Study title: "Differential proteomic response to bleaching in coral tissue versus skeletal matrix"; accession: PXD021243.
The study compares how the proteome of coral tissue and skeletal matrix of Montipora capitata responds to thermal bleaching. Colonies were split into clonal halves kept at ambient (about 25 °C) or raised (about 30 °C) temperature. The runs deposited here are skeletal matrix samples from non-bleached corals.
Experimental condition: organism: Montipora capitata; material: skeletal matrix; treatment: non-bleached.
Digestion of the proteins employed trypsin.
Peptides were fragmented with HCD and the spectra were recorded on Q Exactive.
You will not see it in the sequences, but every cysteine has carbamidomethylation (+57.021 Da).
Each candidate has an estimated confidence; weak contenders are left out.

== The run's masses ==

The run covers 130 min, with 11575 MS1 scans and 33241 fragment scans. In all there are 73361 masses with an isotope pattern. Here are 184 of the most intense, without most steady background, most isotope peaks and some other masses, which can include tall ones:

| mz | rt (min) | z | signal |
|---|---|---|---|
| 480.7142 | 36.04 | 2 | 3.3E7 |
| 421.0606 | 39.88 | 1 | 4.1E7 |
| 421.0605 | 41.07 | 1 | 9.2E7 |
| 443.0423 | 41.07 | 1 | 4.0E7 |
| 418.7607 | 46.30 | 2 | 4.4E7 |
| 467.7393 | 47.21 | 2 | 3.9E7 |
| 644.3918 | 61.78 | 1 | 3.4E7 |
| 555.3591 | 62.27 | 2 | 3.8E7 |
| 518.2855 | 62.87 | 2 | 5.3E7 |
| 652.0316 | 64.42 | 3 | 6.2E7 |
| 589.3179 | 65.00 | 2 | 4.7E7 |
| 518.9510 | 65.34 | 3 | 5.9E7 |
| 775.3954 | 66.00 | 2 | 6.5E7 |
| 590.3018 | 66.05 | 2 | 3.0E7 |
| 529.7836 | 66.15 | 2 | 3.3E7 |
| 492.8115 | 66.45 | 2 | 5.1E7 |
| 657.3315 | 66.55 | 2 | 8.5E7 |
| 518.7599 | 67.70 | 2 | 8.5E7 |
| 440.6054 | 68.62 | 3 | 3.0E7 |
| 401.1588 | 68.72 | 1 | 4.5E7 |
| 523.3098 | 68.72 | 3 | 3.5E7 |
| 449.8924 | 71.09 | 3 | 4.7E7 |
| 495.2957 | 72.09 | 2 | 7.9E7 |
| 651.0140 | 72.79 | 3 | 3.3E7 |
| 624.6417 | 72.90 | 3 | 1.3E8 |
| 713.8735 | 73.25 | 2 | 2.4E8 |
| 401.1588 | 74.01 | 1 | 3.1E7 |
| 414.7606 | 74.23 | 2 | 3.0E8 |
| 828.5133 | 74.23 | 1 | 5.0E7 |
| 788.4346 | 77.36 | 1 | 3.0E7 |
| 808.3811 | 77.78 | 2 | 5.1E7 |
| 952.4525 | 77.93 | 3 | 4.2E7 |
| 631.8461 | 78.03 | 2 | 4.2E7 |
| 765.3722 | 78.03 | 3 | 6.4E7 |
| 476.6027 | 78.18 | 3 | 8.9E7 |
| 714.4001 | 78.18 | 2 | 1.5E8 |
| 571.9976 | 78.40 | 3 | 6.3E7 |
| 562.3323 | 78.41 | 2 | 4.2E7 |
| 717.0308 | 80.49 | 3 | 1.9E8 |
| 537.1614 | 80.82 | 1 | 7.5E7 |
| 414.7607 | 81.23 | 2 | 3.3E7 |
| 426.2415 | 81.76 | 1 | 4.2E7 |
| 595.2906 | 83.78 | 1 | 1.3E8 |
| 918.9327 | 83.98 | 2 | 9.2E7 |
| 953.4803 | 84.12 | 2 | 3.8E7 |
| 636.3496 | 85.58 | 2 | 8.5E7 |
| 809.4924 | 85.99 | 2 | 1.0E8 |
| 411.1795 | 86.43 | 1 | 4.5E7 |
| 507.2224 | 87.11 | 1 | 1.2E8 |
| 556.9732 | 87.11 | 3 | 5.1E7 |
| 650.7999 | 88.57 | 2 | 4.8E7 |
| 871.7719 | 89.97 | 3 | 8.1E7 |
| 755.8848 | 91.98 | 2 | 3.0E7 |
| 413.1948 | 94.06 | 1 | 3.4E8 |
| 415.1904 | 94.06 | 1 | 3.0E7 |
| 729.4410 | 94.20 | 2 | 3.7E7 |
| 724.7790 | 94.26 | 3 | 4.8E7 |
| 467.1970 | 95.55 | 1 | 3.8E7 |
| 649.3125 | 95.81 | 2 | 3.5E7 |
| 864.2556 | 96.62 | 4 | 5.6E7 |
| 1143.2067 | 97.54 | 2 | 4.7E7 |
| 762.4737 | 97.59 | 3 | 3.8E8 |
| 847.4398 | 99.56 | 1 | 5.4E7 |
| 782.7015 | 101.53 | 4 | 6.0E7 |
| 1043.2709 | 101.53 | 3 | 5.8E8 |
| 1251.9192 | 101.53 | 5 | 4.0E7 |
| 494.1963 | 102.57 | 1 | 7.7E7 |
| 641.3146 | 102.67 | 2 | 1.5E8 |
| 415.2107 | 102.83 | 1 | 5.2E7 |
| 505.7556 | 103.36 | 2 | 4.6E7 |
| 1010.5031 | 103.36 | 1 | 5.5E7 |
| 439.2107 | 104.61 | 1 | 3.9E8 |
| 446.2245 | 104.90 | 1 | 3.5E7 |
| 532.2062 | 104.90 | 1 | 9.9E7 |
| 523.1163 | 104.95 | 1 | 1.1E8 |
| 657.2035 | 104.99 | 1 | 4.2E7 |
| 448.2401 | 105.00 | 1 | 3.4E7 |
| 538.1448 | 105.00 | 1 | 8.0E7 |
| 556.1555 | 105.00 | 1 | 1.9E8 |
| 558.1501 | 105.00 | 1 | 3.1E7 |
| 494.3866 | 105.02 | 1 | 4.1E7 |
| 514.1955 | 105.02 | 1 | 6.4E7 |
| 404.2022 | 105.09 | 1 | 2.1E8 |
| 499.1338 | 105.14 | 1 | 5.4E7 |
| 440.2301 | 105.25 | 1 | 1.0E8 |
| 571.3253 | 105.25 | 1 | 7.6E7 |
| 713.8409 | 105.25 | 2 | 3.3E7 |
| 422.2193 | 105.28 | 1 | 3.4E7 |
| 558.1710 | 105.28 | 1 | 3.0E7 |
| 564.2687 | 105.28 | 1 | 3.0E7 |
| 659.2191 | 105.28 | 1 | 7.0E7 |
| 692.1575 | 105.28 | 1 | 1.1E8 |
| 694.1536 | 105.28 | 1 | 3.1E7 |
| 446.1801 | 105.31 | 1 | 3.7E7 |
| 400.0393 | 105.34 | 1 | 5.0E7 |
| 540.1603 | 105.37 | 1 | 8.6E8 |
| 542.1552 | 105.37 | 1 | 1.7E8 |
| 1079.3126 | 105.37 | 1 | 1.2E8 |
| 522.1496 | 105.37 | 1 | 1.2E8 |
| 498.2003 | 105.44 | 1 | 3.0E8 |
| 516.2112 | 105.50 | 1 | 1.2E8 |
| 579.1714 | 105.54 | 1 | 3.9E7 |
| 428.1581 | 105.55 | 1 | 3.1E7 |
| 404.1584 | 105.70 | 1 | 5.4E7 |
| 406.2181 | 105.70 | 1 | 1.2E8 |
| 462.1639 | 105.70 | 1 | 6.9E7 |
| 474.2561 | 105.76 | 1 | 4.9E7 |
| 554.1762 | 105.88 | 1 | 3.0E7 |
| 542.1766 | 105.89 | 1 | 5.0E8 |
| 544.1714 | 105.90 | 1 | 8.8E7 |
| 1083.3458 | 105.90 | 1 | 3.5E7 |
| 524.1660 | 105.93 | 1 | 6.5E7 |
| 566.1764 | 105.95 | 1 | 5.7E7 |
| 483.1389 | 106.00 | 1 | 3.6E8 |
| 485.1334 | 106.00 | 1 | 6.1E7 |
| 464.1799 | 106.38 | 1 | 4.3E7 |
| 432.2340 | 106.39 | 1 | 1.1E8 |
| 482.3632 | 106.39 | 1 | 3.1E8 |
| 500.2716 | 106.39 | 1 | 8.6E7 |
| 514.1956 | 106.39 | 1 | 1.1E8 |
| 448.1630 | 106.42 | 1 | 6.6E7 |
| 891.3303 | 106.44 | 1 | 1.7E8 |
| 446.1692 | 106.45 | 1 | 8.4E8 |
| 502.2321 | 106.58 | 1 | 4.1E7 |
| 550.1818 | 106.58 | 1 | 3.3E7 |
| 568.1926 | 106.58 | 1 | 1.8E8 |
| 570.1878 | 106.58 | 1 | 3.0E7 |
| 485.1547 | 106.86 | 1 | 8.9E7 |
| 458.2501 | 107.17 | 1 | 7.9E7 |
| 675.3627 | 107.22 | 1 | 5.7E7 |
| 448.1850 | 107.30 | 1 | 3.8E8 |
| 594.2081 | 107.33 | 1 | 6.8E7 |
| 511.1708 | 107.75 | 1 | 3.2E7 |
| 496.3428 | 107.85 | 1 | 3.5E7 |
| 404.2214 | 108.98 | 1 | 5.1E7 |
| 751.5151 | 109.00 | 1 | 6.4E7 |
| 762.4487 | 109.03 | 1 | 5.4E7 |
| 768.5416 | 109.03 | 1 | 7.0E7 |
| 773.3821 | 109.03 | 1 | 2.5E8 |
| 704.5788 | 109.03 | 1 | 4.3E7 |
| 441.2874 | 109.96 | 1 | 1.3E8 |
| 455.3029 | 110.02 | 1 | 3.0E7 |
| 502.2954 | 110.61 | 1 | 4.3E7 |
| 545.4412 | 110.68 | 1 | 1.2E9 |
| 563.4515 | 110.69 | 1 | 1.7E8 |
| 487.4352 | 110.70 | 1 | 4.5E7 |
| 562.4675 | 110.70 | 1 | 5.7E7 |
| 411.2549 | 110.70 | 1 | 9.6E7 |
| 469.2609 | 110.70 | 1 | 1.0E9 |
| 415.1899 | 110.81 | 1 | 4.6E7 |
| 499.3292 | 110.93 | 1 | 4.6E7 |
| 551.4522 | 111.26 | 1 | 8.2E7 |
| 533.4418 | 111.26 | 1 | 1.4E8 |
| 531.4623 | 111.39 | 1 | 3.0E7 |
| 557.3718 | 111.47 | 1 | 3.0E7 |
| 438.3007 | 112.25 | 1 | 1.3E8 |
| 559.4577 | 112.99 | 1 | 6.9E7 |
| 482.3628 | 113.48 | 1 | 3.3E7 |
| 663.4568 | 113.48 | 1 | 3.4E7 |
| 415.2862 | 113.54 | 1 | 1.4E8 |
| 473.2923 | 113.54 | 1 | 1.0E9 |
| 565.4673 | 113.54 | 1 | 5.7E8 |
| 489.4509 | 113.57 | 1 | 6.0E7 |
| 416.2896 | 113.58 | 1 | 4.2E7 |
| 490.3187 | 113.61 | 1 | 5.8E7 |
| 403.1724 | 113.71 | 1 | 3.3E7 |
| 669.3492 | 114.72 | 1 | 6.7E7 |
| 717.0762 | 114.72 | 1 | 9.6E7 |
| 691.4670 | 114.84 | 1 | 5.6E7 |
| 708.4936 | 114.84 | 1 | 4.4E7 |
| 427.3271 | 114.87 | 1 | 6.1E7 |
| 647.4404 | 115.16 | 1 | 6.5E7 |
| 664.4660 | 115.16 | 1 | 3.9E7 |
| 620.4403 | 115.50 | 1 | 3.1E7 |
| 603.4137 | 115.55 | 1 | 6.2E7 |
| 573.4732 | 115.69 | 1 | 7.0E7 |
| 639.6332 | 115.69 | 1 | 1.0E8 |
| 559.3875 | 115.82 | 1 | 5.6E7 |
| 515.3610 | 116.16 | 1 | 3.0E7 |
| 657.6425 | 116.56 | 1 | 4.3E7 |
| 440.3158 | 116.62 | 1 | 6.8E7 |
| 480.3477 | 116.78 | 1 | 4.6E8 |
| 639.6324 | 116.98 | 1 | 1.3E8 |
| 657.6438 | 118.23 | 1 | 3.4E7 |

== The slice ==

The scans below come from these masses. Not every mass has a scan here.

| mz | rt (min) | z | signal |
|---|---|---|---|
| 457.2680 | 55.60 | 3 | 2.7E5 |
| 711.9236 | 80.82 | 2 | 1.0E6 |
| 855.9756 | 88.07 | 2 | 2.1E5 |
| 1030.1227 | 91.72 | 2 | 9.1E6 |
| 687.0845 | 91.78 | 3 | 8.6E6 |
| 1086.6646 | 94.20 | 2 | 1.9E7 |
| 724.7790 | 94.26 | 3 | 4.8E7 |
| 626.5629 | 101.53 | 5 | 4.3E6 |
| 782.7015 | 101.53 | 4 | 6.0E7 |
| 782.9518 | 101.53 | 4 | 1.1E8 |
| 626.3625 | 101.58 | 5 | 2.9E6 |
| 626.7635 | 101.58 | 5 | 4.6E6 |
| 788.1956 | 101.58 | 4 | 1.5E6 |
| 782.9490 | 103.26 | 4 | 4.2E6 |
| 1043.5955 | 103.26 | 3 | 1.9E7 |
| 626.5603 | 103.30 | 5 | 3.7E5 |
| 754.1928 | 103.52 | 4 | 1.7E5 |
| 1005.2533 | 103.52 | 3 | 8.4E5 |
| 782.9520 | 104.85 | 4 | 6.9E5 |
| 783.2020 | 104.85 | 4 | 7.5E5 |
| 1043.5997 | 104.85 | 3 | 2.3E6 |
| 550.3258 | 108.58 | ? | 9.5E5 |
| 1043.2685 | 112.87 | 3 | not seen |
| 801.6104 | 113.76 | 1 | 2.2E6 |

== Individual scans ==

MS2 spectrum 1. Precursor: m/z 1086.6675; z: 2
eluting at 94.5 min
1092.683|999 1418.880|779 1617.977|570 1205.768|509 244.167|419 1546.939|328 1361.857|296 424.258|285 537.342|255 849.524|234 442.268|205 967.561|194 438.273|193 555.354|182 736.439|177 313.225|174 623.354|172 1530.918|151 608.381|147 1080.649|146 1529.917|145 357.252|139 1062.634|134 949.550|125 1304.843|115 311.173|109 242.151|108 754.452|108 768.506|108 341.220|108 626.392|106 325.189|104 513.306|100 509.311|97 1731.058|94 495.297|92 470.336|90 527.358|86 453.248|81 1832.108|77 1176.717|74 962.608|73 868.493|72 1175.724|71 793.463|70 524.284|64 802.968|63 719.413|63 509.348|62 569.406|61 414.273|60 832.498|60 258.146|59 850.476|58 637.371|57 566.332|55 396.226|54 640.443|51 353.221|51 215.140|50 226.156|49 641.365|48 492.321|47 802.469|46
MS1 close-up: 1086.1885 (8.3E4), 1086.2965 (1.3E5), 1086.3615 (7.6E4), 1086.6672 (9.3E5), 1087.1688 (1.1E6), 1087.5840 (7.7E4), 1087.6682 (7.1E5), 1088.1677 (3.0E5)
Peak annotations:
ion	m/z
y2	244.167
y3	357.252
y4	470.336
y5	569.406
y6	640.443
y7	768.506
y10	1092.683
y11	1205.768
y12	1304.843
y13	1361.857
y14	1418.880
y15	1546.939
y16	1617.977
y17	1731.058
y18	1832.108
b4	341.220
b5	442.268
b6	555.354
b7	626.392
b8	754.452
b10	868.493
b11	967.561
b12	1080.649
y2-H2O	226.156
y15-NH3	1529.917
b5-H2O	424.258
b6-H2O	537.342
b7-H2O	608.381
b8-H2O	736.439
b9-H2O	793.463
b10-H2O	850.476
b11-H2O	949.550
b12-H2O	1062.634
a4	313.225
a5	414.273
a6	527.358
internal IT	215.140
internal IQ	242.151
internal LPN	325.189
internal LPNI	438.273
internal PNIQ	453.248
internal PNIQA	524.284
internal PNIQAV	623.354
y15-NH3 13C	1530.918
Putative peptide: LGGITIAQGGVLPNIQAVLLPK, probability 99%

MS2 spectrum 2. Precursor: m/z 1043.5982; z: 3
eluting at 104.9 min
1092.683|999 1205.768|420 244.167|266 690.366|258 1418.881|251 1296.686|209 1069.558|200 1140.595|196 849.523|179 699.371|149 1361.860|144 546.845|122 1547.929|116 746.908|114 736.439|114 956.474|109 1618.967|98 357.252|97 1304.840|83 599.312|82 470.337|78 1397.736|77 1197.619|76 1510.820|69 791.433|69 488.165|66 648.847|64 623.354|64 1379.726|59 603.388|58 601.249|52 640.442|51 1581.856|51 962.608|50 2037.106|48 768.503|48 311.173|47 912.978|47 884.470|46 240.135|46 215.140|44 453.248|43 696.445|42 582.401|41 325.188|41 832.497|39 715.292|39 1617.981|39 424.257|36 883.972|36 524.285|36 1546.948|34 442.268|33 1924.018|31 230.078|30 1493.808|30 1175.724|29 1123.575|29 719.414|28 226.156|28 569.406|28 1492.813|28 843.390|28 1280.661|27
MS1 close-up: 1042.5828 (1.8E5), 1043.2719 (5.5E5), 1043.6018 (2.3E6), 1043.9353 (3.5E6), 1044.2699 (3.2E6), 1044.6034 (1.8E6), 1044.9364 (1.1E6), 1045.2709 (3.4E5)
Compared with scan 1, the neutral mass is about 956.45 Da heavier. Shared peaks include scan 1's y5, y6, y7, y10, y11, y12, y13 and y14. Moved by the same mass: that scan's b11 to 1924.018 (b19 here), b12 to 2037.106 (b20 here).
Peak annotations:
ion	m/z
y2	244.167
y3	357.252
y4	470.337
y5	569.406
y6	640.442
y7	768.503
y10	1092.683
y10^2	546.845
y11	1205.768
y11^2	603.388
y12	1304.840
y13	1361.860
y14	1418.881
y15	1547.929
y16	1618.967
b2	230.078
b4	488.165
b5	601.249
b6	715.292
b7	843.390
b8	956.474
b9	1069.558
b12	1296.686
b12^2	648.847
b13	1397.736
b13^2	699.371
b14	1510.820
b15	1581.856
b15^2	791.433
b17^2	884.470
b18^2	912.978
b19	1924.018
b20	2037.106
y2-H2O	226.156
b13-H2O	1379.726
b13-H2O^2	690.366
b14-H2O	1492.813
b14-H2O^2	746.908
internal IT	215.140
internal LPN	325.188
internal VLPN	424.257
internal PNIQ	453.248
internal PNIQA	524.285
internal PNIQAV	623.354
b14-H2O 13C	1493.808
Putative peptide: NDEELNKLLGGITIAQ(+0.98)GGVLPNIQAVLLPK, probability 98%

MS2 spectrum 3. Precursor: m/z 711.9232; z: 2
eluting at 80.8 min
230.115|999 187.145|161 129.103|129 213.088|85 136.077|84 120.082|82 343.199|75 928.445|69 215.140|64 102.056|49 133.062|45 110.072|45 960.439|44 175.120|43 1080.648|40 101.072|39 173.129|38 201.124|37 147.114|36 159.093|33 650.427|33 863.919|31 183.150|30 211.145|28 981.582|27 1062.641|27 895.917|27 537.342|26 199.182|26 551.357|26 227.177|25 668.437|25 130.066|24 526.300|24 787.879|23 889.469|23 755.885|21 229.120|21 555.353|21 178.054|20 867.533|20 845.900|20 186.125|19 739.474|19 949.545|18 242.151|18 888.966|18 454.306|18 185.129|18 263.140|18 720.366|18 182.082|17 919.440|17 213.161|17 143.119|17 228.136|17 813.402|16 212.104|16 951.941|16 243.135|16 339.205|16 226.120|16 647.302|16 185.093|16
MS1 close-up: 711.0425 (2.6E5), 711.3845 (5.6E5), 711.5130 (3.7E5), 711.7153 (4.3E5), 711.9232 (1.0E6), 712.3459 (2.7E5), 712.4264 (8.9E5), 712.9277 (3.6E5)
Peak annotations:
ion	m/z
y1	133.062
y2	230.115
y3	343.199
b2	227.177
b5	454.306
b6	555.353
b7	668.437
b8	739.474
b9	867.533
b11	981.582
b12	1080.648
y2-H2O	212.104
y2-NH3	213.088
b6-H2O	537.342
b7-H2O	650.427
b12-H2O	1062.641
a2	199.182
internal LP-CO	183.150
internal IA	185.129
internal IT-CO	187.145
internal LP	211.145
internal VL	213.161
internal IT	215.140
internal LGG	228.136
immonium Q	101.072
Putative peptide: LLGGITIAQGGVLPN, probability 99%

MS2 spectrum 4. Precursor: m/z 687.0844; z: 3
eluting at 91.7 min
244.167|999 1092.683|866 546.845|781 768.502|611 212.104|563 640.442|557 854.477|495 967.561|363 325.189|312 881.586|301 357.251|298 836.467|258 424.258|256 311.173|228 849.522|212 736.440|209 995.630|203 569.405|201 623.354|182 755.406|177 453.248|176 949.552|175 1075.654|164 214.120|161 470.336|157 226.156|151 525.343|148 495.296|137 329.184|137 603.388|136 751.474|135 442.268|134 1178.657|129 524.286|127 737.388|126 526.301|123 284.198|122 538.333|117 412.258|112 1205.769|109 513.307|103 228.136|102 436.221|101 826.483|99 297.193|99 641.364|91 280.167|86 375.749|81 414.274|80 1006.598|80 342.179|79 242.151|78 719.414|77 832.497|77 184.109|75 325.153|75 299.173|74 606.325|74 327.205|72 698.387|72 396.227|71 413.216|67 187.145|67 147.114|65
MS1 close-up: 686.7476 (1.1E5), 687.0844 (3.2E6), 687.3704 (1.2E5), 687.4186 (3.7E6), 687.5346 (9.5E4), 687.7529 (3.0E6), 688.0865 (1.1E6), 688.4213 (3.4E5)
Against scan 1, the neutral mass is about 113.09 Da lighter. Recurring here: scan 1's y2, y3, y4, y5, y6, y7, y10 and y11. Moved by the same mass: that scan's b4 to 228.136 (b3 here), b5 to 329.184 (b4 here), b6 to 442.268 (b5 here), b7 to 513.307 (b6 here), b8 to 641.364 (b7 here).
Peak annotations:
ion	m/z
y1	147.114
y2	244.167
y3	357.251
y4	470.336
y5	569.405
y6	640.442
y7	768.502
y8	881.586
y9	995.630
y10	1092.683
y10^2	546.845
y11	1205.769
y11^2	603.388
b3	228.136
b4	329.184
b5	442.268
b6	513.307
b7	641.364
b8	698.387
b9	755.406
b10	854.477
b11	967.561
b13	1178.657
y2-H2O	226.156
y7-NH3	751.474
y10-NH3	1075.654
y10-NH3^2	538.333
b4-H2O	311.173
b5-H2O	424.258
b6-H2O	495.296
b7-H2O	623.354
b10-H2O	836.467
b11-H2O	949.552
a5	414.274
a10	826.483
internal PN-CO	184.109
internal PN	212.104
internal GGV	214.120
internal IQ	242.151
internal AVL	284.198
internal QAV	299.173
internal LPN	325.189
internal GGVL	327.205
internal QGGV	342.179
internal IQAV	412.258
internal PNIQ	453.248
internal PNIQA	524.286
Putative peptide: GGITIAQGGVLPNIQAVLLPK, probability 99%

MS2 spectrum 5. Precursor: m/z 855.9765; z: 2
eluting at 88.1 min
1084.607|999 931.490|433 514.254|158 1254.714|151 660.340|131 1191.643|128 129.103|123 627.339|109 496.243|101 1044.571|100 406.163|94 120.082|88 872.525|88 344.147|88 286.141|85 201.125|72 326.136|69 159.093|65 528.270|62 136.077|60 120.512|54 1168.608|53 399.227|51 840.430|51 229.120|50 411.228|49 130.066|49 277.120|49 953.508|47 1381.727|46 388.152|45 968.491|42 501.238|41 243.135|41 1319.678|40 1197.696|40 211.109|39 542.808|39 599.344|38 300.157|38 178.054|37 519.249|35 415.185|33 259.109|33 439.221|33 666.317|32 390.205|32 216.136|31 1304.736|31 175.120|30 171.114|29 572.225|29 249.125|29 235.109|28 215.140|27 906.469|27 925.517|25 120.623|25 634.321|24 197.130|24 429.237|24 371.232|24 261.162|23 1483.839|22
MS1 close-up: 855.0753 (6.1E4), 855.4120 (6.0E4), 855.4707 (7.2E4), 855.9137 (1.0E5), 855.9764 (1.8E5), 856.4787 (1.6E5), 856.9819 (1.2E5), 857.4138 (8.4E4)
Peak annotations:
ion	m/z
y8	872.525
y10	1084.607
y10^2	542.808
y11	1197.696
y11^2	599.344
y12	1254.714
b2	229.120
b3	344.147
b5	514.254
b6	627.339
b2-H2O	211.109
b3-H2O	326.136
b4-H2O	439.221
b5-H2O	496.243
a2	201.125
internal IG	171.114
internal LE-CO	215.140
internal LE	243.135
internal DIG	286.141
internal DIGI	399.227
Putative peptide: EVDIGIPDATGRLEIL, probability 85%

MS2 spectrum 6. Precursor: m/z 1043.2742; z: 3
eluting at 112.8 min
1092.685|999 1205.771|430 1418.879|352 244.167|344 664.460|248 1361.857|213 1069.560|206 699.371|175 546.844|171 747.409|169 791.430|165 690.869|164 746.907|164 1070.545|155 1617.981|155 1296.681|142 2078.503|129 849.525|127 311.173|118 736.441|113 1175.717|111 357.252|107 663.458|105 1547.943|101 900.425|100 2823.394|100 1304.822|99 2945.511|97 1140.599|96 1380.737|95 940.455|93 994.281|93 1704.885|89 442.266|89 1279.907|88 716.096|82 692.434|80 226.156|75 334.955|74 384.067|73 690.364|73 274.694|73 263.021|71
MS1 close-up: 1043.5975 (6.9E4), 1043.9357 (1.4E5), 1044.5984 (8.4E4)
Compared with scan 2, the neutral mass is about 0.97 Da lighter. Shared peaks include scan 2's y2, y3, y10, y10^2, y11, y12, y13 and y14. Moved by the same mass: that scan's y16 to 1617.981.
Peak annotations:
ion	m/z
y2	244.167
y3	357.252
y10	1092.685
y10^2	546.844
y11	1205.771
y12	1304.822
y13	1361.857
y14	1418.879
y16	1617.981
b9	1069.560
b12	1296.681
b13^2	699.371
b15^2	791.430
y2-H2O	226.156
b13-H2O^2	690.364
b14-H2O^2	746.907
b14-NH3^2	747.409
Putative peptide: NDEELNKLLGGITIAQGGVLPNIQAVLLPK, probability 90%

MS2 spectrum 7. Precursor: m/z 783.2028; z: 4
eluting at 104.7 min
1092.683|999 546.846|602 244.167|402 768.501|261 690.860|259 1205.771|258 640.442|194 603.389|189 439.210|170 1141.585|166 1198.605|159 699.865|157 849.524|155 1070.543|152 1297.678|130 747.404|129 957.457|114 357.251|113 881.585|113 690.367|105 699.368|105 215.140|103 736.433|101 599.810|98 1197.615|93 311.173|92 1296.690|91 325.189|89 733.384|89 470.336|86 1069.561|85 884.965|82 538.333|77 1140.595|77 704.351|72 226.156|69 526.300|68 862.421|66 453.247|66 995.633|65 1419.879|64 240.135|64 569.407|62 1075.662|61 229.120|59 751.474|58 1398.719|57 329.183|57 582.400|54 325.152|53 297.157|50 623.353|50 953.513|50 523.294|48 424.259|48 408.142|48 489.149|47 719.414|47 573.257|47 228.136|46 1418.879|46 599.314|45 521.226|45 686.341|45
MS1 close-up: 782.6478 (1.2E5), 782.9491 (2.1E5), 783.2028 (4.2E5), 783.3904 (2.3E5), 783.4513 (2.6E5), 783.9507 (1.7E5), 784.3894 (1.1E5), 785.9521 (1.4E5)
Peak annotations:
ion	m/z
y2	244.167
y3	357.251
y4	470.336
y5	569.407
y6	640.442
y7	768.501
y8	881.585
y9	995.633
y10	1092.683
y10^2	546.846
y11	1205.771
y11^2	603.389
y14	1418.879
b4	489.149
b8	957.457
b9	1070.543
b12	1297.678
b13	1398.719
b13^2	699.865
y2-H2O	226.156
y7-NH3	751.474
y10-NH3	1075.662
y10-NH3^2	538.333
b13-H2O^2	690.860
b14-H2O^2	747.404
b19-H2O^2	953.513
internal IT	215.140
internal LN	228.136
internal LPN	325.189
internal GGIT	329.183
internal VLPN	424.259
internal PNIQ	453.247
internal PNIQAV	623.353
y14 13C	1419.879
Putative peptide: N(+0.98)DEELNKLLGGITIAQGGVLPNIQAVLLPK isolated at M+1, probability 85%

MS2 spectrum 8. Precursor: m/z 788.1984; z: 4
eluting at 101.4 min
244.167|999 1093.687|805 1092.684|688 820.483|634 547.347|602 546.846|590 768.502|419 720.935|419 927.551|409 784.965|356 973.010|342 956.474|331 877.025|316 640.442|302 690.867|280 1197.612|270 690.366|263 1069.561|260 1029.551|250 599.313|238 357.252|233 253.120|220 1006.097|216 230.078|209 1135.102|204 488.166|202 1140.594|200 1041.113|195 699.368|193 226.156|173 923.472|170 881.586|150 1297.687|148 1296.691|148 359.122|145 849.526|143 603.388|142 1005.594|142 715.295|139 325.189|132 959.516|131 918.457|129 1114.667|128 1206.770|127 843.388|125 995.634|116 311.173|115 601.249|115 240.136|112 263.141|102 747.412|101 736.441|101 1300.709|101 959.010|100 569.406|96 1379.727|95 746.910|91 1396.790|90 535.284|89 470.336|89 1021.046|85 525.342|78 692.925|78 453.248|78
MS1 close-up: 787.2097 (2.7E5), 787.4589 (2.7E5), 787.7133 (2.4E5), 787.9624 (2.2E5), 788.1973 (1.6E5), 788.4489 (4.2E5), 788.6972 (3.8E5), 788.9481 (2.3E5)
Peak annotations: no ion series assigned
Putative peptide: no confident match

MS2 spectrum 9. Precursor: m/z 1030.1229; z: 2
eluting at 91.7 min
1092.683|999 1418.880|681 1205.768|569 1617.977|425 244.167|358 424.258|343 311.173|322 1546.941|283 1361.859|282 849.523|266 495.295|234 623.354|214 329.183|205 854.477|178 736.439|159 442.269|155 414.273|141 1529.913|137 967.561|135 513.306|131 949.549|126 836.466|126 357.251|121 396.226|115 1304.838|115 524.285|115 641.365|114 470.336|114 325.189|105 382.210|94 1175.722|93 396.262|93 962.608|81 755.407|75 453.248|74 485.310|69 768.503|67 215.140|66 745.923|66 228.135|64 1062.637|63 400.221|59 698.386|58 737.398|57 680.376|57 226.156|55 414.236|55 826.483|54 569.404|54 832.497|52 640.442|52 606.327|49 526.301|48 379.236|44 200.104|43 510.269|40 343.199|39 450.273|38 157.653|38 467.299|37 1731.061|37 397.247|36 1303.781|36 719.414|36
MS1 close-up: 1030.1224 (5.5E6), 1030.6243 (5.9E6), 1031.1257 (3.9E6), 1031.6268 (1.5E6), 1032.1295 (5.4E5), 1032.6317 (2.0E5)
The same neutral mass as scan 4, in a different charge state and at about the same time. Shared peaks include that scan's y2, y3, y4, y5, y6, y7, y10 and y11.
Peak annotations:
ion	m/z
y2	244.167
y3	357.251
y4	470.336
y5	569.404
y6	640.442
y7	768.503
y10	1092.683
y11	1205.768
y12	1304.838
y13	1361.859
y14	1418.880
y15	1546.941
y16	1617.977
y17	1731.061
b3	228.135
b4	329.183
b5	442.269
b6	513.306
b7	641.365
b8	698.386
b9	755.407
b10	854.477
b11	967.561
y2-H2O	226.156
y15-NH3	1529.913
b4-H2O	311.173
b5-H2O	424.258
b6-H2O	495.295
b7-H2O	623.354
b8-H2O	680.376
b9-H2O	737.398
b10-H2O	836.466
b11-H2O	949.549
a5	414.273
a6	485.310
a10	826.483
internal AQ	200.104
internal IT	215.140
internal LPN	325.189
internal TIAQ	414.236
internal PNIQ	453.248
internal PNIQA	524.285
Putative peptide: GGITIAQGGVLPNIQAVLLPK, probability 99%

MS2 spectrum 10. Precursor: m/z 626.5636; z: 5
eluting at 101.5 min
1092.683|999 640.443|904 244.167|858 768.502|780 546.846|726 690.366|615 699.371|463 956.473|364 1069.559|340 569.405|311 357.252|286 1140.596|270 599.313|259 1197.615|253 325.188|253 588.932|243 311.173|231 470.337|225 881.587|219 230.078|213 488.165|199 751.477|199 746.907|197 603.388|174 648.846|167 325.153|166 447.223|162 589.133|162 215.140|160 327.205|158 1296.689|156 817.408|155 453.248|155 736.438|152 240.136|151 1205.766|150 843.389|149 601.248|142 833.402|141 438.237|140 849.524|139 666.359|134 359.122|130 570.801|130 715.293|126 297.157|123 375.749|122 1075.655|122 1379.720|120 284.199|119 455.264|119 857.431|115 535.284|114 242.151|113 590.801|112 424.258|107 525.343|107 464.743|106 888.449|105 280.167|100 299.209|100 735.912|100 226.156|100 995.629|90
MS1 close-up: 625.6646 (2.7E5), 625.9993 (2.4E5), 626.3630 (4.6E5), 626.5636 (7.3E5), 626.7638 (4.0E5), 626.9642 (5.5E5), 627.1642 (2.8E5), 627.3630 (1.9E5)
Peak annotations:
ion	m/z
y2	244.167
y3	357.252
y4	470.337
y5	569.405
y6	640.443
y7	768.502
y8	881.587
y9	995.629
y10	1092.683
y10^2	546.846
y11	1205.766
y11^2	603.388
b2	230.078
b3	359.122
b4	488.165
b5	601.248
b6	715.293
b7	843.389
b8	956.473
b9	1069.559
b9^2	535.284
b12	1296.689
b12^2	648.846
b13^2	699.371
y2-H2O	226.156
y7-NH3	751.477
y10-NH3	1075.655
b13-H2O	1379.720
b13-H2O^2	690.366
b14-H2O^2	746.907
internal IT	215.140
internal IQ	242.151
internal LLG	284.199
internal LPN	325.188
internal GGVL	327.205
internal VLPN	424.258
internal PNIQ	453.248
Putative peptide: NDEELNKLLGGITIAQGGVLPNIQAVLLPK isolated at M+1, probability 98%

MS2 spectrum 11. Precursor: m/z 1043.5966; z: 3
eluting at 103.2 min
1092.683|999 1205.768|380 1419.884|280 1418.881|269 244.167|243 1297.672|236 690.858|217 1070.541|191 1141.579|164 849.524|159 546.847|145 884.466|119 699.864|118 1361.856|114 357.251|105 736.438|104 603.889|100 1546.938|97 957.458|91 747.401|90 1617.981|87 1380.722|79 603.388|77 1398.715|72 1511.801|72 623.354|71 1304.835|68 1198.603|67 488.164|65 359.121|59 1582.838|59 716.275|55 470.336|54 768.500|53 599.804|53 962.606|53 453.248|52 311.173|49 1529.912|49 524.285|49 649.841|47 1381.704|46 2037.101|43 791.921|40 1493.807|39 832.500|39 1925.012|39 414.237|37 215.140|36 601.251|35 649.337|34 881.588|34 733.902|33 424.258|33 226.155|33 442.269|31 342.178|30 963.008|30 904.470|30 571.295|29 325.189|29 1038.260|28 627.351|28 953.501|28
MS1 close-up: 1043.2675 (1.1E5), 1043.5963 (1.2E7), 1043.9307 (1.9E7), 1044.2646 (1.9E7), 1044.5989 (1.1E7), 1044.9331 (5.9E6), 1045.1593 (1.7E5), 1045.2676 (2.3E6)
The same precursor as scan 2, but 2 min earlier. A modification may sit on another residue here, which would move the fragments between the two sites. Recurring here: scan 2's y7, y10, y10^2, y11, y11^2, y12, y13 and y14.
Peak annotations:
ion	m/z
y2	244.167
y3	357.251
y4	470.336
y7	768.500
y8	881.588
y10	1092.683
y10^2	546.847
y11	1205.768
y11^2	603.388
y12	1304.835
y13	1361.856
y14	1418.881
y15	1546.938
y16	1617.981
b3	359.121
b4	488.164
b5	601.251
b6	716.275
b8	957.458
b9	1070.541
b12	1297.672
b12^2	649.337
b13	1398.715
b13^2	699.864
b14	1511.801
b15	1582.838
b15^2	791.921
b17^2	884.466
b20	2037.101
y2-H2O	226.155
y15-NH3	1529.912
b13-H2O^2	690.858
b14-H2O^2	747.401
b18-NH3^2	904.470
b19-H2O^2	953.501
internal IT	215.140
internal LPN	325.189
internal QGGV	342.178
internal TIAQ	414.237
internal VLPN	424.258
internal PNIQ	453.248
internal PNIQA	524.285
internal PNIQAV	623.354
y11^2 13C	603.889
b12^2 13C	649.841
y14 13C	1419.884
Putative peptide: NDEELN(+0.98)KLLGGITIAQGGVLPNIQAVLLPK, probability 99%

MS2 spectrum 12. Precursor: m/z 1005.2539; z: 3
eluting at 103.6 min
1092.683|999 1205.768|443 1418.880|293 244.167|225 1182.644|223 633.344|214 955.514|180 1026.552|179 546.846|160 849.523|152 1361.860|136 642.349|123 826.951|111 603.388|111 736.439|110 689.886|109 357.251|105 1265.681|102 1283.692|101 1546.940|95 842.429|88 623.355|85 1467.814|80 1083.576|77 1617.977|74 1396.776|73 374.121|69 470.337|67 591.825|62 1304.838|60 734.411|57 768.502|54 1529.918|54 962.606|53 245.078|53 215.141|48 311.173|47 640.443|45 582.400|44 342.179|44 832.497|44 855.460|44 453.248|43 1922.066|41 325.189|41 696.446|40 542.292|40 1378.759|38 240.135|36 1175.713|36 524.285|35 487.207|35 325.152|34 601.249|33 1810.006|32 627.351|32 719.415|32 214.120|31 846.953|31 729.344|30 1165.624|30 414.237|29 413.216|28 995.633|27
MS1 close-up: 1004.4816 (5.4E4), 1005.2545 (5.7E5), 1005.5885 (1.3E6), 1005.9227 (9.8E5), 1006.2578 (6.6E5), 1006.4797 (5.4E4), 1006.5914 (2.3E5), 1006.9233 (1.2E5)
Relative to scan 6, the neutral mass is about 114.06 Da lighter. Recurring here: scan 6's y3, y10, y10^2, y11, y12, y13, y14 and y16. Shifted by that mass, divided by the ion's charge: that scan's b9 to 955.514 (b8 here), b12 to 1182.644 (b11 here), b13^2 to 642.349 (b12^2 here), b15^2 to 734.411 (b14^2 here).
Peak annotations:
ion	m/z
y2	244.167
y3	357.251
y4	470.337
y6	640.443
y7	768.502
y9	995.633
y10	1092.683
y10^2	546.846
y11	1205.768
y11^2	603.388
y12	1304.838
y13	1361.860
y14	1418.880
y15	1546.940
y16	1617.977
b2	245.078
b3	374.121
b4	487.207
b5	601.249
b6	729.344
b7	842.429
b8	955.514
b11	1182.644
b11^2	591.825
b12	1283.692
b12^2	642.349
b13	1396.776
b14	1467.814
b14^2	734.411
b16^2	826.951
b17^2	855.460
b19	1922.066
y15-NH3	1529.918
b11-NH3	1165.624
b12-H2O	1265.681
b12-H2O^2	633.344
b13-H2O	1378.759
b13-H2O^2	689.886
b17-NH3^2	846.953
internal GGV	214.120
internal IT	215.141
internal LPN	325.189
internal QGGV	342.179
internal TIAQ	414.237
internal PNIQ	453.248
internal PNIQA	524.285
internal PNIQAV	623.355
Putative peptide: DEELNKLLGGITIAQGGVLPNIQAVLLPK, probability 99%

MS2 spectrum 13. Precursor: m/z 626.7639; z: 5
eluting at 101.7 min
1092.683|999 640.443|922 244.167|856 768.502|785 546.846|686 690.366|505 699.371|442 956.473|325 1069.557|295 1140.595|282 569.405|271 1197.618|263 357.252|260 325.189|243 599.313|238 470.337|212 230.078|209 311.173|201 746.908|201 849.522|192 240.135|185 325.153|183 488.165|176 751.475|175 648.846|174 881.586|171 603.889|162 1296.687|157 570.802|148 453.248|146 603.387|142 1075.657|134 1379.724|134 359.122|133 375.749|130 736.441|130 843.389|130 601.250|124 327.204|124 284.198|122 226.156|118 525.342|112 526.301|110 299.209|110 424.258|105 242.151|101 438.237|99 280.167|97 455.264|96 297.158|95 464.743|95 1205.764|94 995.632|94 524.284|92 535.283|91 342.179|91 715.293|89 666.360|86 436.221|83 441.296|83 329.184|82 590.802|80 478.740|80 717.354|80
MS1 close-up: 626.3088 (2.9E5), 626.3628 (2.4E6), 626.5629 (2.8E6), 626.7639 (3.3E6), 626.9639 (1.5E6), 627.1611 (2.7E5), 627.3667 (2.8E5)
Peak annotations:
ion	m/z
y2	244.167
y3	357.252
y4	470.337
y5	569.405
y6	640.443
y7	768.502
y8	881.586
y8^2	441.296
y9	995.632
y10	1092.683
y10^2	546.846
y11	1205.764
y11^2	603.387
b2	230.078
b3	359.122
b4	488.165
b5	601.250
b6	715.293
b7	843.389
b8	956.473
b8^2	478.740
b9	1069.557
b9^2	535.283
b12	1296.687
b12^2	648.846
b13^2	699.371
y2-H2O	226.156
y7-NH3	751.475
y10-NH3	1075.657
b13-H2O	1379.724
b13-H2O^2	690.366
b14-H2O^2	746.908
internal IQ	242.151
internal LLG	284.198
internal LPN	325.189
internal GGVL	327.204
internal GGIT	329.184
internal QGGV	342.179
internal VLPN	424.258
internal PNIQ	453.248
internal PNIQA	524.284
y11^2 13C	603.889
Putative peptide: NDEELNKLLGGITIAQGGVLPNIQAVLLPK isolated at M+2, probability 95%

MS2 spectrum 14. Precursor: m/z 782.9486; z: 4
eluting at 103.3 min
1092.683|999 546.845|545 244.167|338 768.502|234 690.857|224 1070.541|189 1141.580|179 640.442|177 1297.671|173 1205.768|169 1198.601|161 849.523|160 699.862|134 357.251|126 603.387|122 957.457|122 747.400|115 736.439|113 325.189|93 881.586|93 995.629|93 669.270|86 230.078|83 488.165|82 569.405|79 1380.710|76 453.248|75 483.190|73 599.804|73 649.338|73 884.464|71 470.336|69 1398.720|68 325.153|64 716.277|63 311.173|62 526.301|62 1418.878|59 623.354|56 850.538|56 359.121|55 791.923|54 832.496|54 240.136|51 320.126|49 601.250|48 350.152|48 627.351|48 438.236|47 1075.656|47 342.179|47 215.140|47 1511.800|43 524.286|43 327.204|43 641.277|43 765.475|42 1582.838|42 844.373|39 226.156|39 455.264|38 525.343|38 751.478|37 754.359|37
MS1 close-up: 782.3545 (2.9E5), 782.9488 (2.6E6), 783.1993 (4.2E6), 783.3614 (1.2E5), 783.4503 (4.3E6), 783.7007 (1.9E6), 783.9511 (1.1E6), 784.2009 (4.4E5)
The same neutral mass as scan 11, in a different charge state and at about the same time. The peaks in common include that scan's y4, y7, y8, y10, y10^2, y11, y11^2 and y14.
Peak annotations:
ion	m/z
y2	244.167
y3	357.251
y4	470.336
y5	569.405
y6	640.442
y7	768.502
y8	881.586
y9	995.629
y10	1092.683
y10^2	546.845
y11	1205.768
y11^2	603.387
y14	1418.878
b2	230.078
b3	359.121
b4	488.165
b5	601.250
b6	716.277
b7	844.373
b8	957.457
b9	1070.541
b12	1297.671
b12^2	649.338
b13	1398.720
b13^2	699.862
b14	1511.800
b15	1582.838
b15^2	791.923
b17^2	884.464
y2-H2O	226.156
y7-NH3	751.478
y10-NH3	1075.656
b13-H2O	1380.710
b13-H2O^2	690.857
b14-H2O^2	747.400
internal IT	215.140
internal LPN	325.189
internal GGVL	327.204
internal QGGV	342.179
internal PNIQ	453.248
internal PNIQA	524.286
internal PNIQAV	623.354
Putative peptide: NDEELN(+0.98)KLLGGITIAQGGVLPNIQAVLLPK, probability 99%

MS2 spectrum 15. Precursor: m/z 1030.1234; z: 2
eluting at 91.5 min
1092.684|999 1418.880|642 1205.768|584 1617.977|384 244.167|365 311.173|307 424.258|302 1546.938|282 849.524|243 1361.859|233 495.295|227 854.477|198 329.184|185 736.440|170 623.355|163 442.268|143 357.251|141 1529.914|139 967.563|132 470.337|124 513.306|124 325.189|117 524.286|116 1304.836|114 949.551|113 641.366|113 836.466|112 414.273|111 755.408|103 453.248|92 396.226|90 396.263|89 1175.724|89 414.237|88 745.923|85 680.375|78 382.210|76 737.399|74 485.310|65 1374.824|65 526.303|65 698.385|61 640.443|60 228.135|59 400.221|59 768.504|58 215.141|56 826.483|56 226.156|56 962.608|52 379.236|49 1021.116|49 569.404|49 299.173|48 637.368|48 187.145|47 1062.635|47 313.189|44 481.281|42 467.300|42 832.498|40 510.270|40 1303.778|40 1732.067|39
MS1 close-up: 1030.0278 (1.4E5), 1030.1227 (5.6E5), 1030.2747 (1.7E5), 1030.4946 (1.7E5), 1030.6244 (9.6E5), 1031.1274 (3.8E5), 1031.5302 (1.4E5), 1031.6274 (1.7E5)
The same neutral mass as scan 4, in a different charge state and at about the same time. The peaks in common include scan 4's y2, y3, y4, y5, y6, y7, y10 and y11.
Peak annotations:
ion	m/z
y2	244.167
y3	357.251
y4	470.337
y5	569.404
y6	640.443
y7	768.504
y10	1092.684
y11	1205.768
y12	1304.836
y13	1361.859
y14	1418.880
y15	1546.938
y16	1617.977
b3	228.135
b4	329.184
b5	442.268
b6	513.306
b7	641.366
b8	698.385
b9	755.408
b10	854.477
b11	967.563
y2-H2O	226.156
y15-NH3	1529.914
b4-H2O	311.173
b5-H2O	424.258
b6-H2O	495.295
b7-H2O	623.355
b8-H2O	680.375
b9-H2O	737.399
b10-H2O	836.466
b11-H2O	949.551
a5	414.273
a6	485.310
a10	826.483
precursor-H2O^2	1021.116
internal IT-CO	187.145
internal IT	215.141
internal QAV	299.173
internal IAQ	313.189
internal LPN	325.189
internal TIAQ	414.237
internal PNIQ	453.248
internal PNIQA	524.286
Putative peptide: GGITIAQGGVLPNIQAVLLPK, probability 99%

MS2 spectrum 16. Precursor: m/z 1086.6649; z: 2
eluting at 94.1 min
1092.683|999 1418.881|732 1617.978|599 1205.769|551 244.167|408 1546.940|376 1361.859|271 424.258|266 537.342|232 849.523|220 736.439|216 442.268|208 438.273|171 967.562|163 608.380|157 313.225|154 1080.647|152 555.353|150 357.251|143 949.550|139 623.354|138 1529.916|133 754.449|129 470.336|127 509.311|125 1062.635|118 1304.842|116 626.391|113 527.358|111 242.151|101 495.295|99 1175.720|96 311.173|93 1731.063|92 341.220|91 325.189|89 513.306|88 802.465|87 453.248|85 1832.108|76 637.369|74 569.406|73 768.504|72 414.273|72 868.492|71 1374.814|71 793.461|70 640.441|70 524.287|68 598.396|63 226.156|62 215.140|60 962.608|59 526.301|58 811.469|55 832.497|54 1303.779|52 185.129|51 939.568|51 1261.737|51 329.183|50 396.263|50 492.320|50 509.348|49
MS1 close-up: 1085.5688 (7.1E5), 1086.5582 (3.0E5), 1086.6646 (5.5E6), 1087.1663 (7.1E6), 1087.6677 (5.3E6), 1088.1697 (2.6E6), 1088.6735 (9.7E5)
The same precursor as scan 1 and at about the same time. The peaks in common include scan 1's y11, y12, y13, y14, y15, y16, y17 and y18.
Peak annotations:
ion	m/z
y2	244.167
y3	357.251
y4	470.336
y5	569.406
y6	640.441
y7	768.504
y10	1092.683
y11	1205.769
y12	1304.842
y13	1361.859
y14	1418.881
y15	1546.940
y16	1617.978
y17	1731.063
y18	1832.108
b4	341.220
b5	442.268
b6	555.353
b7	626.391
b8	754.449
b9	811.469
b10	868.492
b11	967.562
b12	1080.647
y2-H2O	226.156
y15-NH3	1529.916
b5-H2O	424.258
b6-H2O	537.342
b7-H2O	608.380
b8-H2O	736.439
b9-H2O	793.461
b11-H2O	949.550
b12-H2O	1062.635
a4	313.225
a5	414.273
a6	527.358
a7	598.396
a11	939.568
internal IA	185.129
internal IT	215.140
internal IQ	242.151
internal LPN	325.189
internal GGIT	329.183
internal LPNI	438.273
internal PNIQ	453.248
internal PNIQA	524.287
internal PNIQAV	623.354
Putative peptide: LGGITIAQGGVLPNIQAVLLPK, probability 99%

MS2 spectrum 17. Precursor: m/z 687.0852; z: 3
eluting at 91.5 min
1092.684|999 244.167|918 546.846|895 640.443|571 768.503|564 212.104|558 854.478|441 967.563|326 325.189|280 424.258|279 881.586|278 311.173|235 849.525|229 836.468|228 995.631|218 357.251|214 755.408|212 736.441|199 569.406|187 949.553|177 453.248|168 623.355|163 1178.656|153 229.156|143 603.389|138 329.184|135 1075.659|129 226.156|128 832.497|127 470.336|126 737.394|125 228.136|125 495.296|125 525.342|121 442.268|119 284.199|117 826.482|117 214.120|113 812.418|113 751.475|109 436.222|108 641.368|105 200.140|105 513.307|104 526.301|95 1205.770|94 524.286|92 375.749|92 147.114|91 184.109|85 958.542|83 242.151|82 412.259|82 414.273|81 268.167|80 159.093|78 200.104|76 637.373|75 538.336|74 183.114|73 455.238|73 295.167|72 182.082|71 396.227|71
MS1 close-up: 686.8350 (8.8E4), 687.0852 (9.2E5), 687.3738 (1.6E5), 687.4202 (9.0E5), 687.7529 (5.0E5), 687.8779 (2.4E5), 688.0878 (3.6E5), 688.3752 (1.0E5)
Same neutral mass as scan 15, at another charge and at about the same time. The peaks in common include scan 15's y2, y3, y4, y5, y6, y7, y10 and y11.
Peak annotations:
ion	m/z
y1	147.114
y2	244.167
y3	357.251
y4	470.336
y5	569.406
y6	640.443
y7	768.503
y8	881.586
y9	995.631
y10	1092.684
y10^2	546.846
y11	1205.770
y11^2	603.389
b3	228.136
b4	329.184
b5	442.268
b6	513.307
b7	641.368
b9	755.408
b10	854.478
b11	967.563
b13	1178.656
y2-H2O	226.156
y7-NH3	751.475
y10-NH3	1075.659
y10-NH3^2	538.336
b4-H2O	311.173
b5-H2O	424.258
b6-H2O	495.296
b7-H2O	623.355
b9-H2O	737.394
b10-H2O	836.468
b11-H2O	949.553
a3	200.140
a5	414.273
a10	826.482
internal PN-CO	184.109
internal AQ	200.104
internal PN	212.104
internal GGV	214.120
internal IQ	242.151
internal AVL	284.199
internal LPN	325.189
internal IQAV	412.259
internal PNIQ	453.248
internal PNIQA	524.286
Putative peptide: GGITIAQGGVLPNIQAVLLPK, probability 99%

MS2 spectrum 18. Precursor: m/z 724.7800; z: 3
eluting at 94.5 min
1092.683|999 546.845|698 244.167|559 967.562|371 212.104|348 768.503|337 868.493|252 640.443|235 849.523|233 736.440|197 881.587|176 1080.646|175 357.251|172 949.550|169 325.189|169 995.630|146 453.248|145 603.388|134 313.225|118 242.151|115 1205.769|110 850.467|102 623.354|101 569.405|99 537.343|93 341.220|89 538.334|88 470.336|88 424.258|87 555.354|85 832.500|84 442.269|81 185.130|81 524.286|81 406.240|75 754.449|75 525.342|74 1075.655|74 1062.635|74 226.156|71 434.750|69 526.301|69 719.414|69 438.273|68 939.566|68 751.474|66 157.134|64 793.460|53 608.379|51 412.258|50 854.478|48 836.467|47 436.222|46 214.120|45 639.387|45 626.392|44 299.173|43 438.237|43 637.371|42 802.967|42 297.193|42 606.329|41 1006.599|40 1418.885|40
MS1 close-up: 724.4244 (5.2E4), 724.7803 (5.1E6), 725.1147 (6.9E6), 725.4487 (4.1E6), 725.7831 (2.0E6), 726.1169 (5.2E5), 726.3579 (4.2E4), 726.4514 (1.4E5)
Same neutral mass as scan 1, at another charge and at about the same time. Shared peaks include that scan's y3, y4, y5, y6, y7, y10, y11 and y14.
Peak annotations:
ion	m/z
y2	244.167
y3	357.251
y4	470.336
y5	569.405
y6	640.443
y7	768.503
y8	881.587
y9	995.630
y10	1092.683
y10^2	546.845
y11	1205.769
y11^2	603.388
y14	1418.885
b4	341.220
b5	442.269
b6	555.354
b7	626.392
b8	754.449
b10	868.493
b11	967.562
b12	1080.646
y2-H2O	226.156
y7-NH3	751.474
y10-NH3	1075.655
y10-NH3^2	538.334
b5-H2O	424.258
b6-H2O	537.343
b7-H2O	608.379
b8-H2O	736.440
b9-H2O	793.460
b11-H2O	949.550
b12-H2O	1062.635
a4	313.225
a11	939.566
internal IA-CO	157.134
internal IA	185.130
internal PN	212.104
internal GGV	214.120
internal IQ	242.151
internal QAV	299.173
internal LPN	325.189
internal IQAV	412.258
internal LPNI	438.273
internal PNIQ	453.248
internal PNIQA	524.286
internal PNIQAV	623.354
Putative peptide: LGGITIAQGGVLPNIQAVLLPK, probability 99%

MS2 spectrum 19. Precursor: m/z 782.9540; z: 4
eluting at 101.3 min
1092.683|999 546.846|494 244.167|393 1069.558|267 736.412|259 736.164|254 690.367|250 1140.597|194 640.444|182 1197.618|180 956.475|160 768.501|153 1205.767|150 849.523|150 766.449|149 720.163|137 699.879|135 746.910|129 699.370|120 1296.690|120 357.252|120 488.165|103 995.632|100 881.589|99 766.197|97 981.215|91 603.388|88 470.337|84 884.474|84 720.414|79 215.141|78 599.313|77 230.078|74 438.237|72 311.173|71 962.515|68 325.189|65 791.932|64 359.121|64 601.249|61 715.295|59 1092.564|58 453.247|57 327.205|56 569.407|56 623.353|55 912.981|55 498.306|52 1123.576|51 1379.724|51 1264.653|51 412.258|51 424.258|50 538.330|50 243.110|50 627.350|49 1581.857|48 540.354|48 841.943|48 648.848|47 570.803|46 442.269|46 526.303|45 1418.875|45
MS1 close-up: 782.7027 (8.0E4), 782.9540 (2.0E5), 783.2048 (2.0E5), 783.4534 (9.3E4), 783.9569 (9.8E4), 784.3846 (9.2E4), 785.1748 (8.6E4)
Peak annotations:
ion	m/z
y2	244.167
y3	357.252
y4	470.337
y5	569.407
y6	640.444
y7	768.501
y8	881.589
y9	995.632
y10	1092.683
y10^2	546.846
y11	1205.767
y11^2	603.388
y14	1418.875
b2	230.078
b3	359.121
b4	488.165
b5	601.249
b6	715.295
b8	956.475
b9	1069.558
b12	1296.690
b12^2	648.848
b13^2	699.370
b15	1581.857
y10-NH3^2	538.330
b13-H2O	1379.724
b13-H2O^2	690.367
b14-H2O^2	746.910
internal IT	215.141
internal QGG	243.110
internal LPN	325.189
internal GGVL	327.205
internal IQAV	412.258
internal VLPN	424.258
internal PNIQ	453.247
internal PNIQAV	623.353
Putative peptide: NDEELNKLLGGITIAQGGVLPNIQAVLLPK isolated at M+1, probability 85%

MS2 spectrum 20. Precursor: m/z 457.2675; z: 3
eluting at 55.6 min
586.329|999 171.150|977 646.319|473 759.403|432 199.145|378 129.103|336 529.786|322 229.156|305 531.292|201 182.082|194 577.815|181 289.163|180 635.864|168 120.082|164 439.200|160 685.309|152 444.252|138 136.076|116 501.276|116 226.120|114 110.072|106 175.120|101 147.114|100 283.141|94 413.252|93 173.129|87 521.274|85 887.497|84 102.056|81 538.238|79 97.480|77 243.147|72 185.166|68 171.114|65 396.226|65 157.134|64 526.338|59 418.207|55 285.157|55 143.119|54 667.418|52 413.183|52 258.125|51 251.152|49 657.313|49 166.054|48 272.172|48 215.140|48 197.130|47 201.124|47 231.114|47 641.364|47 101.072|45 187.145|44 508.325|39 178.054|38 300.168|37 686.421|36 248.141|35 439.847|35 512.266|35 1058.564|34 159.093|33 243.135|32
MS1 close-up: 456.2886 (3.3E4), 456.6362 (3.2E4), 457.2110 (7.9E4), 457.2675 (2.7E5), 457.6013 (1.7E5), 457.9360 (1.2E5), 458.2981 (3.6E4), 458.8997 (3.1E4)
Peak annotations:
ion	m/z
y1	175.120
y2	289.163
y3	418.207
y4	531.292
y5	646.319
y6	759.403
y7	887.497
y7^2	444.252
y8^2	501.276
y9	1058.564
y9^2	529.786
y10^2	586.329
y11^2	635.864
b2	199.145
y9-NH3^2	521.274
y10-NH3^2	577.815
a2	171.150
internal LG-CO	143.119
internal LG	171.114
internal LE-CO	215.140
internal LE	243.135
internal NK	243.147
internal LGN	285.157
internal GNK	300.168
internal LGNK	413.252
immonium E	102.056
Putative peptide: VVLGNKIDLENR, probability 99%

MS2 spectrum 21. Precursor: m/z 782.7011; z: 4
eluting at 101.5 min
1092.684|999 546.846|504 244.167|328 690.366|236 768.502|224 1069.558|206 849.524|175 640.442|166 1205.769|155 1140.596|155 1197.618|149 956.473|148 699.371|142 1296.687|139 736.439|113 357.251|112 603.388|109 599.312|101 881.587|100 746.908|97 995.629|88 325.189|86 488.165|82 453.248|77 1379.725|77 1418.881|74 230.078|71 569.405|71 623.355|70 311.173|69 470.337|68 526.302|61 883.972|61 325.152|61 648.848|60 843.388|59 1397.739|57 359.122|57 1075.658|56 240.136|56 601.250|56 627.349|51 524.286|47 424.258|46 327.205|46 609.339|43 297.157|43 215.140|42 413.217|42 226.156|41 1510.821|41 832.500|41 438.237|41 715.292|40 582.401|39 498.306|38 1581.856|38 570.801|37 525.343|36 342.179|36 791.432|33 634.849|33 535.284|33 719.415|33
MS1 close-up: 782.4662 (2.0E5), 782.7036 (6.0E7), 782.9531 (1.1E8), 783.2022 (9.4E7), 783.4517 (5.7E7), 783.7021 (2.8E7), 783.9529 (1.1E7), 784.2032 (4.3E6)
Same neutral mass as scan 6, at another charge, but 11 min earlier. Shared peaks include that scan's b13^2, b15^2, y2, y3, y10, y10^2, y11 and y14.
Peak annotations:
ion	m/z
y2	244.167
y3	357.251
y4	470.337
y5	569.405
y6	640.442
y7	768.502
y8	881.587
y9	995.629
y10	1092.684
y10^2	546.846
y11	1205.769
y11^2	603.388
y14	1418.881
b2	230.078
b3	359.122
b4	488.165
b5	601.250
b6	715.292
b7	843.388
b8	956.473
b9	1069.558
b9^2	535.284
b12	1296.687
b12^2	648.848
b13	1397.739
b13^2	699.371
b14	1510.821
b15	1581.856
b15^2	791.432
b17^2	883.972
y2-H2O	226.156
y10-NH3	1075.658
b13-H2O	1379.725
b13-H2O^2	690.366
b14-H2O^2	746.908
internal IT	215.140
internal LPN	325.189
internal GGVL	327.205
internal QGGV	342.179
internal VLPN	424.258
internal PNIQ	453.248
internal PNIQA	524.286
internal PNIQAV	623.355
Putative peptide: NDEELNKLLGGITIAQGGVLPNIQAVLLPK, probability 99%

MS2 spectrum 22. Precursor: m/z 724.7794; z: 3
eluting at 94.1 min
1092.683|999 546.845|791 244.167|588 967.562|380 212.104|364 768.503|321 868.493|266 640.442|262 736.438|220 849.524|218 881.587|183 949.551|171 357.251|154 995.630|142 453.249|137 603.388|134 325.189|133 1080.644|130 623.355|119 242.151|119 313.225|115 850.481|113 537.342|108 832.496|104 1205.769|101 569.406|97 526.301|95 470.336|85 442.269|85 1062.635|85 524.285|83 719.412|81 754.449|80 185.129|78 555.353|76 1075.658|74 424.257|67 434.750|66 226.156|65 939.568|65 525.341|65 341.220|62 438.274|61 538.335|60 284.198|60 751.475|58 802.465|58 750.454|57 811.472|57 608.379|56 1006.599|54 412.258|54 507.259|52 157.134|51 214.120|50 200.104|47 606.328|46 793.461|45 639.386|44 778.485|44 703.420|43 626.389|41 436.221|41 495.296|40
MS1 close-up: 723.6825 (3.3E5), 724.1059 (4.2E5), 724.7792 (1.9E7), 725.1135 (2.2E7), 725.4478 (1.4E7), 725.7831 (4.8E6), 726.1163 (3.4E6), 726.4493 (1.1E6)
Same neutral mass as scan 16, at another charge and at about the same time. Shared peaks include that scan's y2, y3, y4, y5, y6, y7, y10 and y11.
Peak annotations:
ion	m/z
y2	244.167
y3	357.251
y4	470.336
y5	569.406
y6	640.442
y7	768.503
y8	881.587
y9	995.630
y10	1092.683
y10^2	546.845
y11	1205.769
y11^2	603.388
b4	341.220
b5	442.269
b6	555.353
b7	626.389
b8	754.449
b9	811.472
b10	868.493
b11	967.562
b12	1080.644
y2-H2O	226.156
y7-NH3	751.475
y10-NH3	1075.658
y10-NH3^2	538.335
b5-H2O	424.257
b6-H2O	537.342
b7-H2O	608.379
b8-H2O	736.438
b9-H2O	793.461
b10-H2O	850.481
b11-H2O	949.551
b12-H2O	1062.635
a4	313.225
a11	939.568
internal IA-CO	157.134
internal IA	185.129
internal AQ	200.104
internal PN	212.104
internal GGV	214.120
internal IQ	242.151
internal AVL	284.198
internal LPN	325.189
internal IQAV	412.258
internal LPNI	438.274
internal PNIQ	453.249
internal PNIQA	524.285
internal PNIQAV	623.355
Putative peptide: LGGITIAQGGVLPNIQAVLLPK, probability 99%

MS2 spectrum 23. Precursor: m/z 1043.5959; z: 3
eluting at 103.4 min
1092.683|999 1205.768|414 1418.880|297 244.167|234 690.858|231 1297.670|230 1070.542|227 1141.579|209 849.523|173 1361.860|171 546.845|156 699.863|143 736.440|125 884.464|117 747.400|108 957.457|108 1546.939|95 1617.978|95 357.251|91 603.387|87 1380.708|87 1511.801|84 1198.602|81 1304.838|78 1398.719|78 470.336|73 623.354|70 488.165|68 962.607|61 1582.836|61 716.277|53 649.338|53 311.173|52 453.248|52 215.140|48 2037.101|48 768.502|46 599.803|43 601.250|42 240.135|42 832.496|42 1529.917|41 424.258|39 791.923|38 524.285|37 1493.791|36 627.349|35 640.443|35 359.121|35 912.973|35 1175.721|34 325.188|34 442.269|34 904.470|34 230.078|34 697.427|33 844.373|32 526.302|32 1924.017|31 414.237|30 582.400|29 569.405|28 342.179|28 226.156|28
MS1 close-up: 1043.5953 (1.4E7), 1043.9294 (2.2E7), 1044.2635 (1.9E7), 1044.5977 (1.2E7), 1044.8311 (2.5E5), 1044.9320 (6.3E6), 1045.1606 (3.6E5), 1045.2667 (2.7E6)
The same neutral mass as scan 14, at another charge and at about the same time. The peaks in common include scan 14's y5, y6, y7, y10, y10^2, y11, y11^2 and y14.
Peak annotations:
ion	m/z
y2	244.167
y3	357.251
y4	470.336
y5	569.405
y6	640.443
y7	768.502
y10	1092.683
y10^2	546.845
y11	1205.768
y11^2	603.387
y12	1304.838
y13	1361.860
y14	1418.880
y15	1546.939
y16	1617.978
b2	230.078
b3	359.121
b4	488.165
b5	601.250
b6	716.277
b7	844.373
b8	957.457
b9	1070.542
b12	1297.670
b12^2	649.338
b13	1398.719
b13^2	699.863
b14	1511.801
b15	1582.836
b15^2	791.923
b17^2	884.464
b18^2	912.973
b19	1924.017
b20	2037.101
y2-H2O	226.156
y15-NH3	1529.917
b13-H2O	1380.708
b13-H2O^2	690.858
b14-H2O	1493.791
b14-H2O^2	747.400
b18-NH3^2	904.470
internal IT	215.140
internal LPN	325.188
internal QGGV	342.179
internal TIAQ	414.237
internal VLPN	424.258
internal PNIQ	453.248
internal PNIQA	524.285
internal PNIQAV	623.354
Putative peptide: NDEELN(+0.98)KLLGGITIAQGGVLPNIQAVLLPK, probability 99%

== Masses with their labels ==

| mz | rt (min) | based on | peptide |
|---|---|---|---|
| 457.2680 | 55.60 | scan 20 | VVLGNKIDLENR |
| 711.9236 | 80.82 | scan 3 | LLGGITIAQGGVLPN |
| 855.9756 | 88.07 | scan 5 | EVDIGIPDATGRLEIL |
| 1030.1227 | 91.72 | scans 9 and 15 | GGITIAQGGVLPNIQAVLLPK |
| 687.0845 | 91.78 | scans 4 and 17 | GGITIAQGGVLPNIQAVLLPK |
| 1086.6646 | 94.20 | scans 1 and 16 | LGGITIAQGGVLPNIQAVLLPK |
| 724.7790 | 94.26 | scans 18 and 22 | LGGITIAQGGVLPNIQAVLLPK |
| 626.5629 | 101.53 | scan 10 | NDEELNKLLGGITIAQGGVLPNIQAVLLPK isolated at M+1 |
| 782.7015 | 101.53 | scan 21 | NDEELNKLLGGITIAQGGVLPNIQAVLLPK |
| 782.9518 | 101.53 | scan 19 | NDEELNKLLGGITIAQGGVLPNIQAVLLPK isolated at M+1 |
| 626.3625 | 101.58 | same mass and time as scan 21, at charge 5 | NDEELNKLLGGITIAQGGVLPNIQAVLLPK |
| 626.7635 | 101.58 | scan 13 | NDEELNKLLGGITIAQGGVLPNIQAVLLPK isolated at M+2 |
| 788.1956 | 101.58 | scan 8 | unassigned |
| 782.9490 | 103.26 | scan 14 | NDEELN(+0.98)KLLGGITIAQGGVLPNIQAVLLPK |
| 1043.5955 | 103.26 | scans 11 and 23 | NDEELN(+0.98)KLLGGITIAQGGVLPNIQAVLLPK |
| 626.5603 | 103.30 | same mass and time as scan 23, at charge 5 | NDEELN(+0.98)KLLGGITIAQGGVLPNIQAVLLPK |
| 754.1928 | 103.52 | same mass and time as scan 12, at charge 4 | DEELNKLLGGITIAQGGVLPNIQAVLLPK |
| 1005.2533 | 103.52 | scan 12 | DEELNKLLGGITIAQGGVLPNIQAVLLPK |
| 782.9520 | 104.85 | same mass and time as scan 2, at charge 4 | NDEELNKLLGGITIAQ(+0.98)GGVLPNIQAVLLPK |
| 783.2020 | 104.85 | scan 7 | N(+0.98)DEELNKLLGGITIAQGGVLPNIQAVLLPK isolated at M+1 |
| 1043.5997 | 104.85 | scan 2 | NDEELNKLLGGITIAQ(+0.98)GGVLPNIQAVLLPK |
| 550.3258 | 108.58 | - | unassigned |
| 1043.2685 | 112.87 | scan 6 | NDEELNKLLGGITIAQGGVLPNIQAVLLPK |
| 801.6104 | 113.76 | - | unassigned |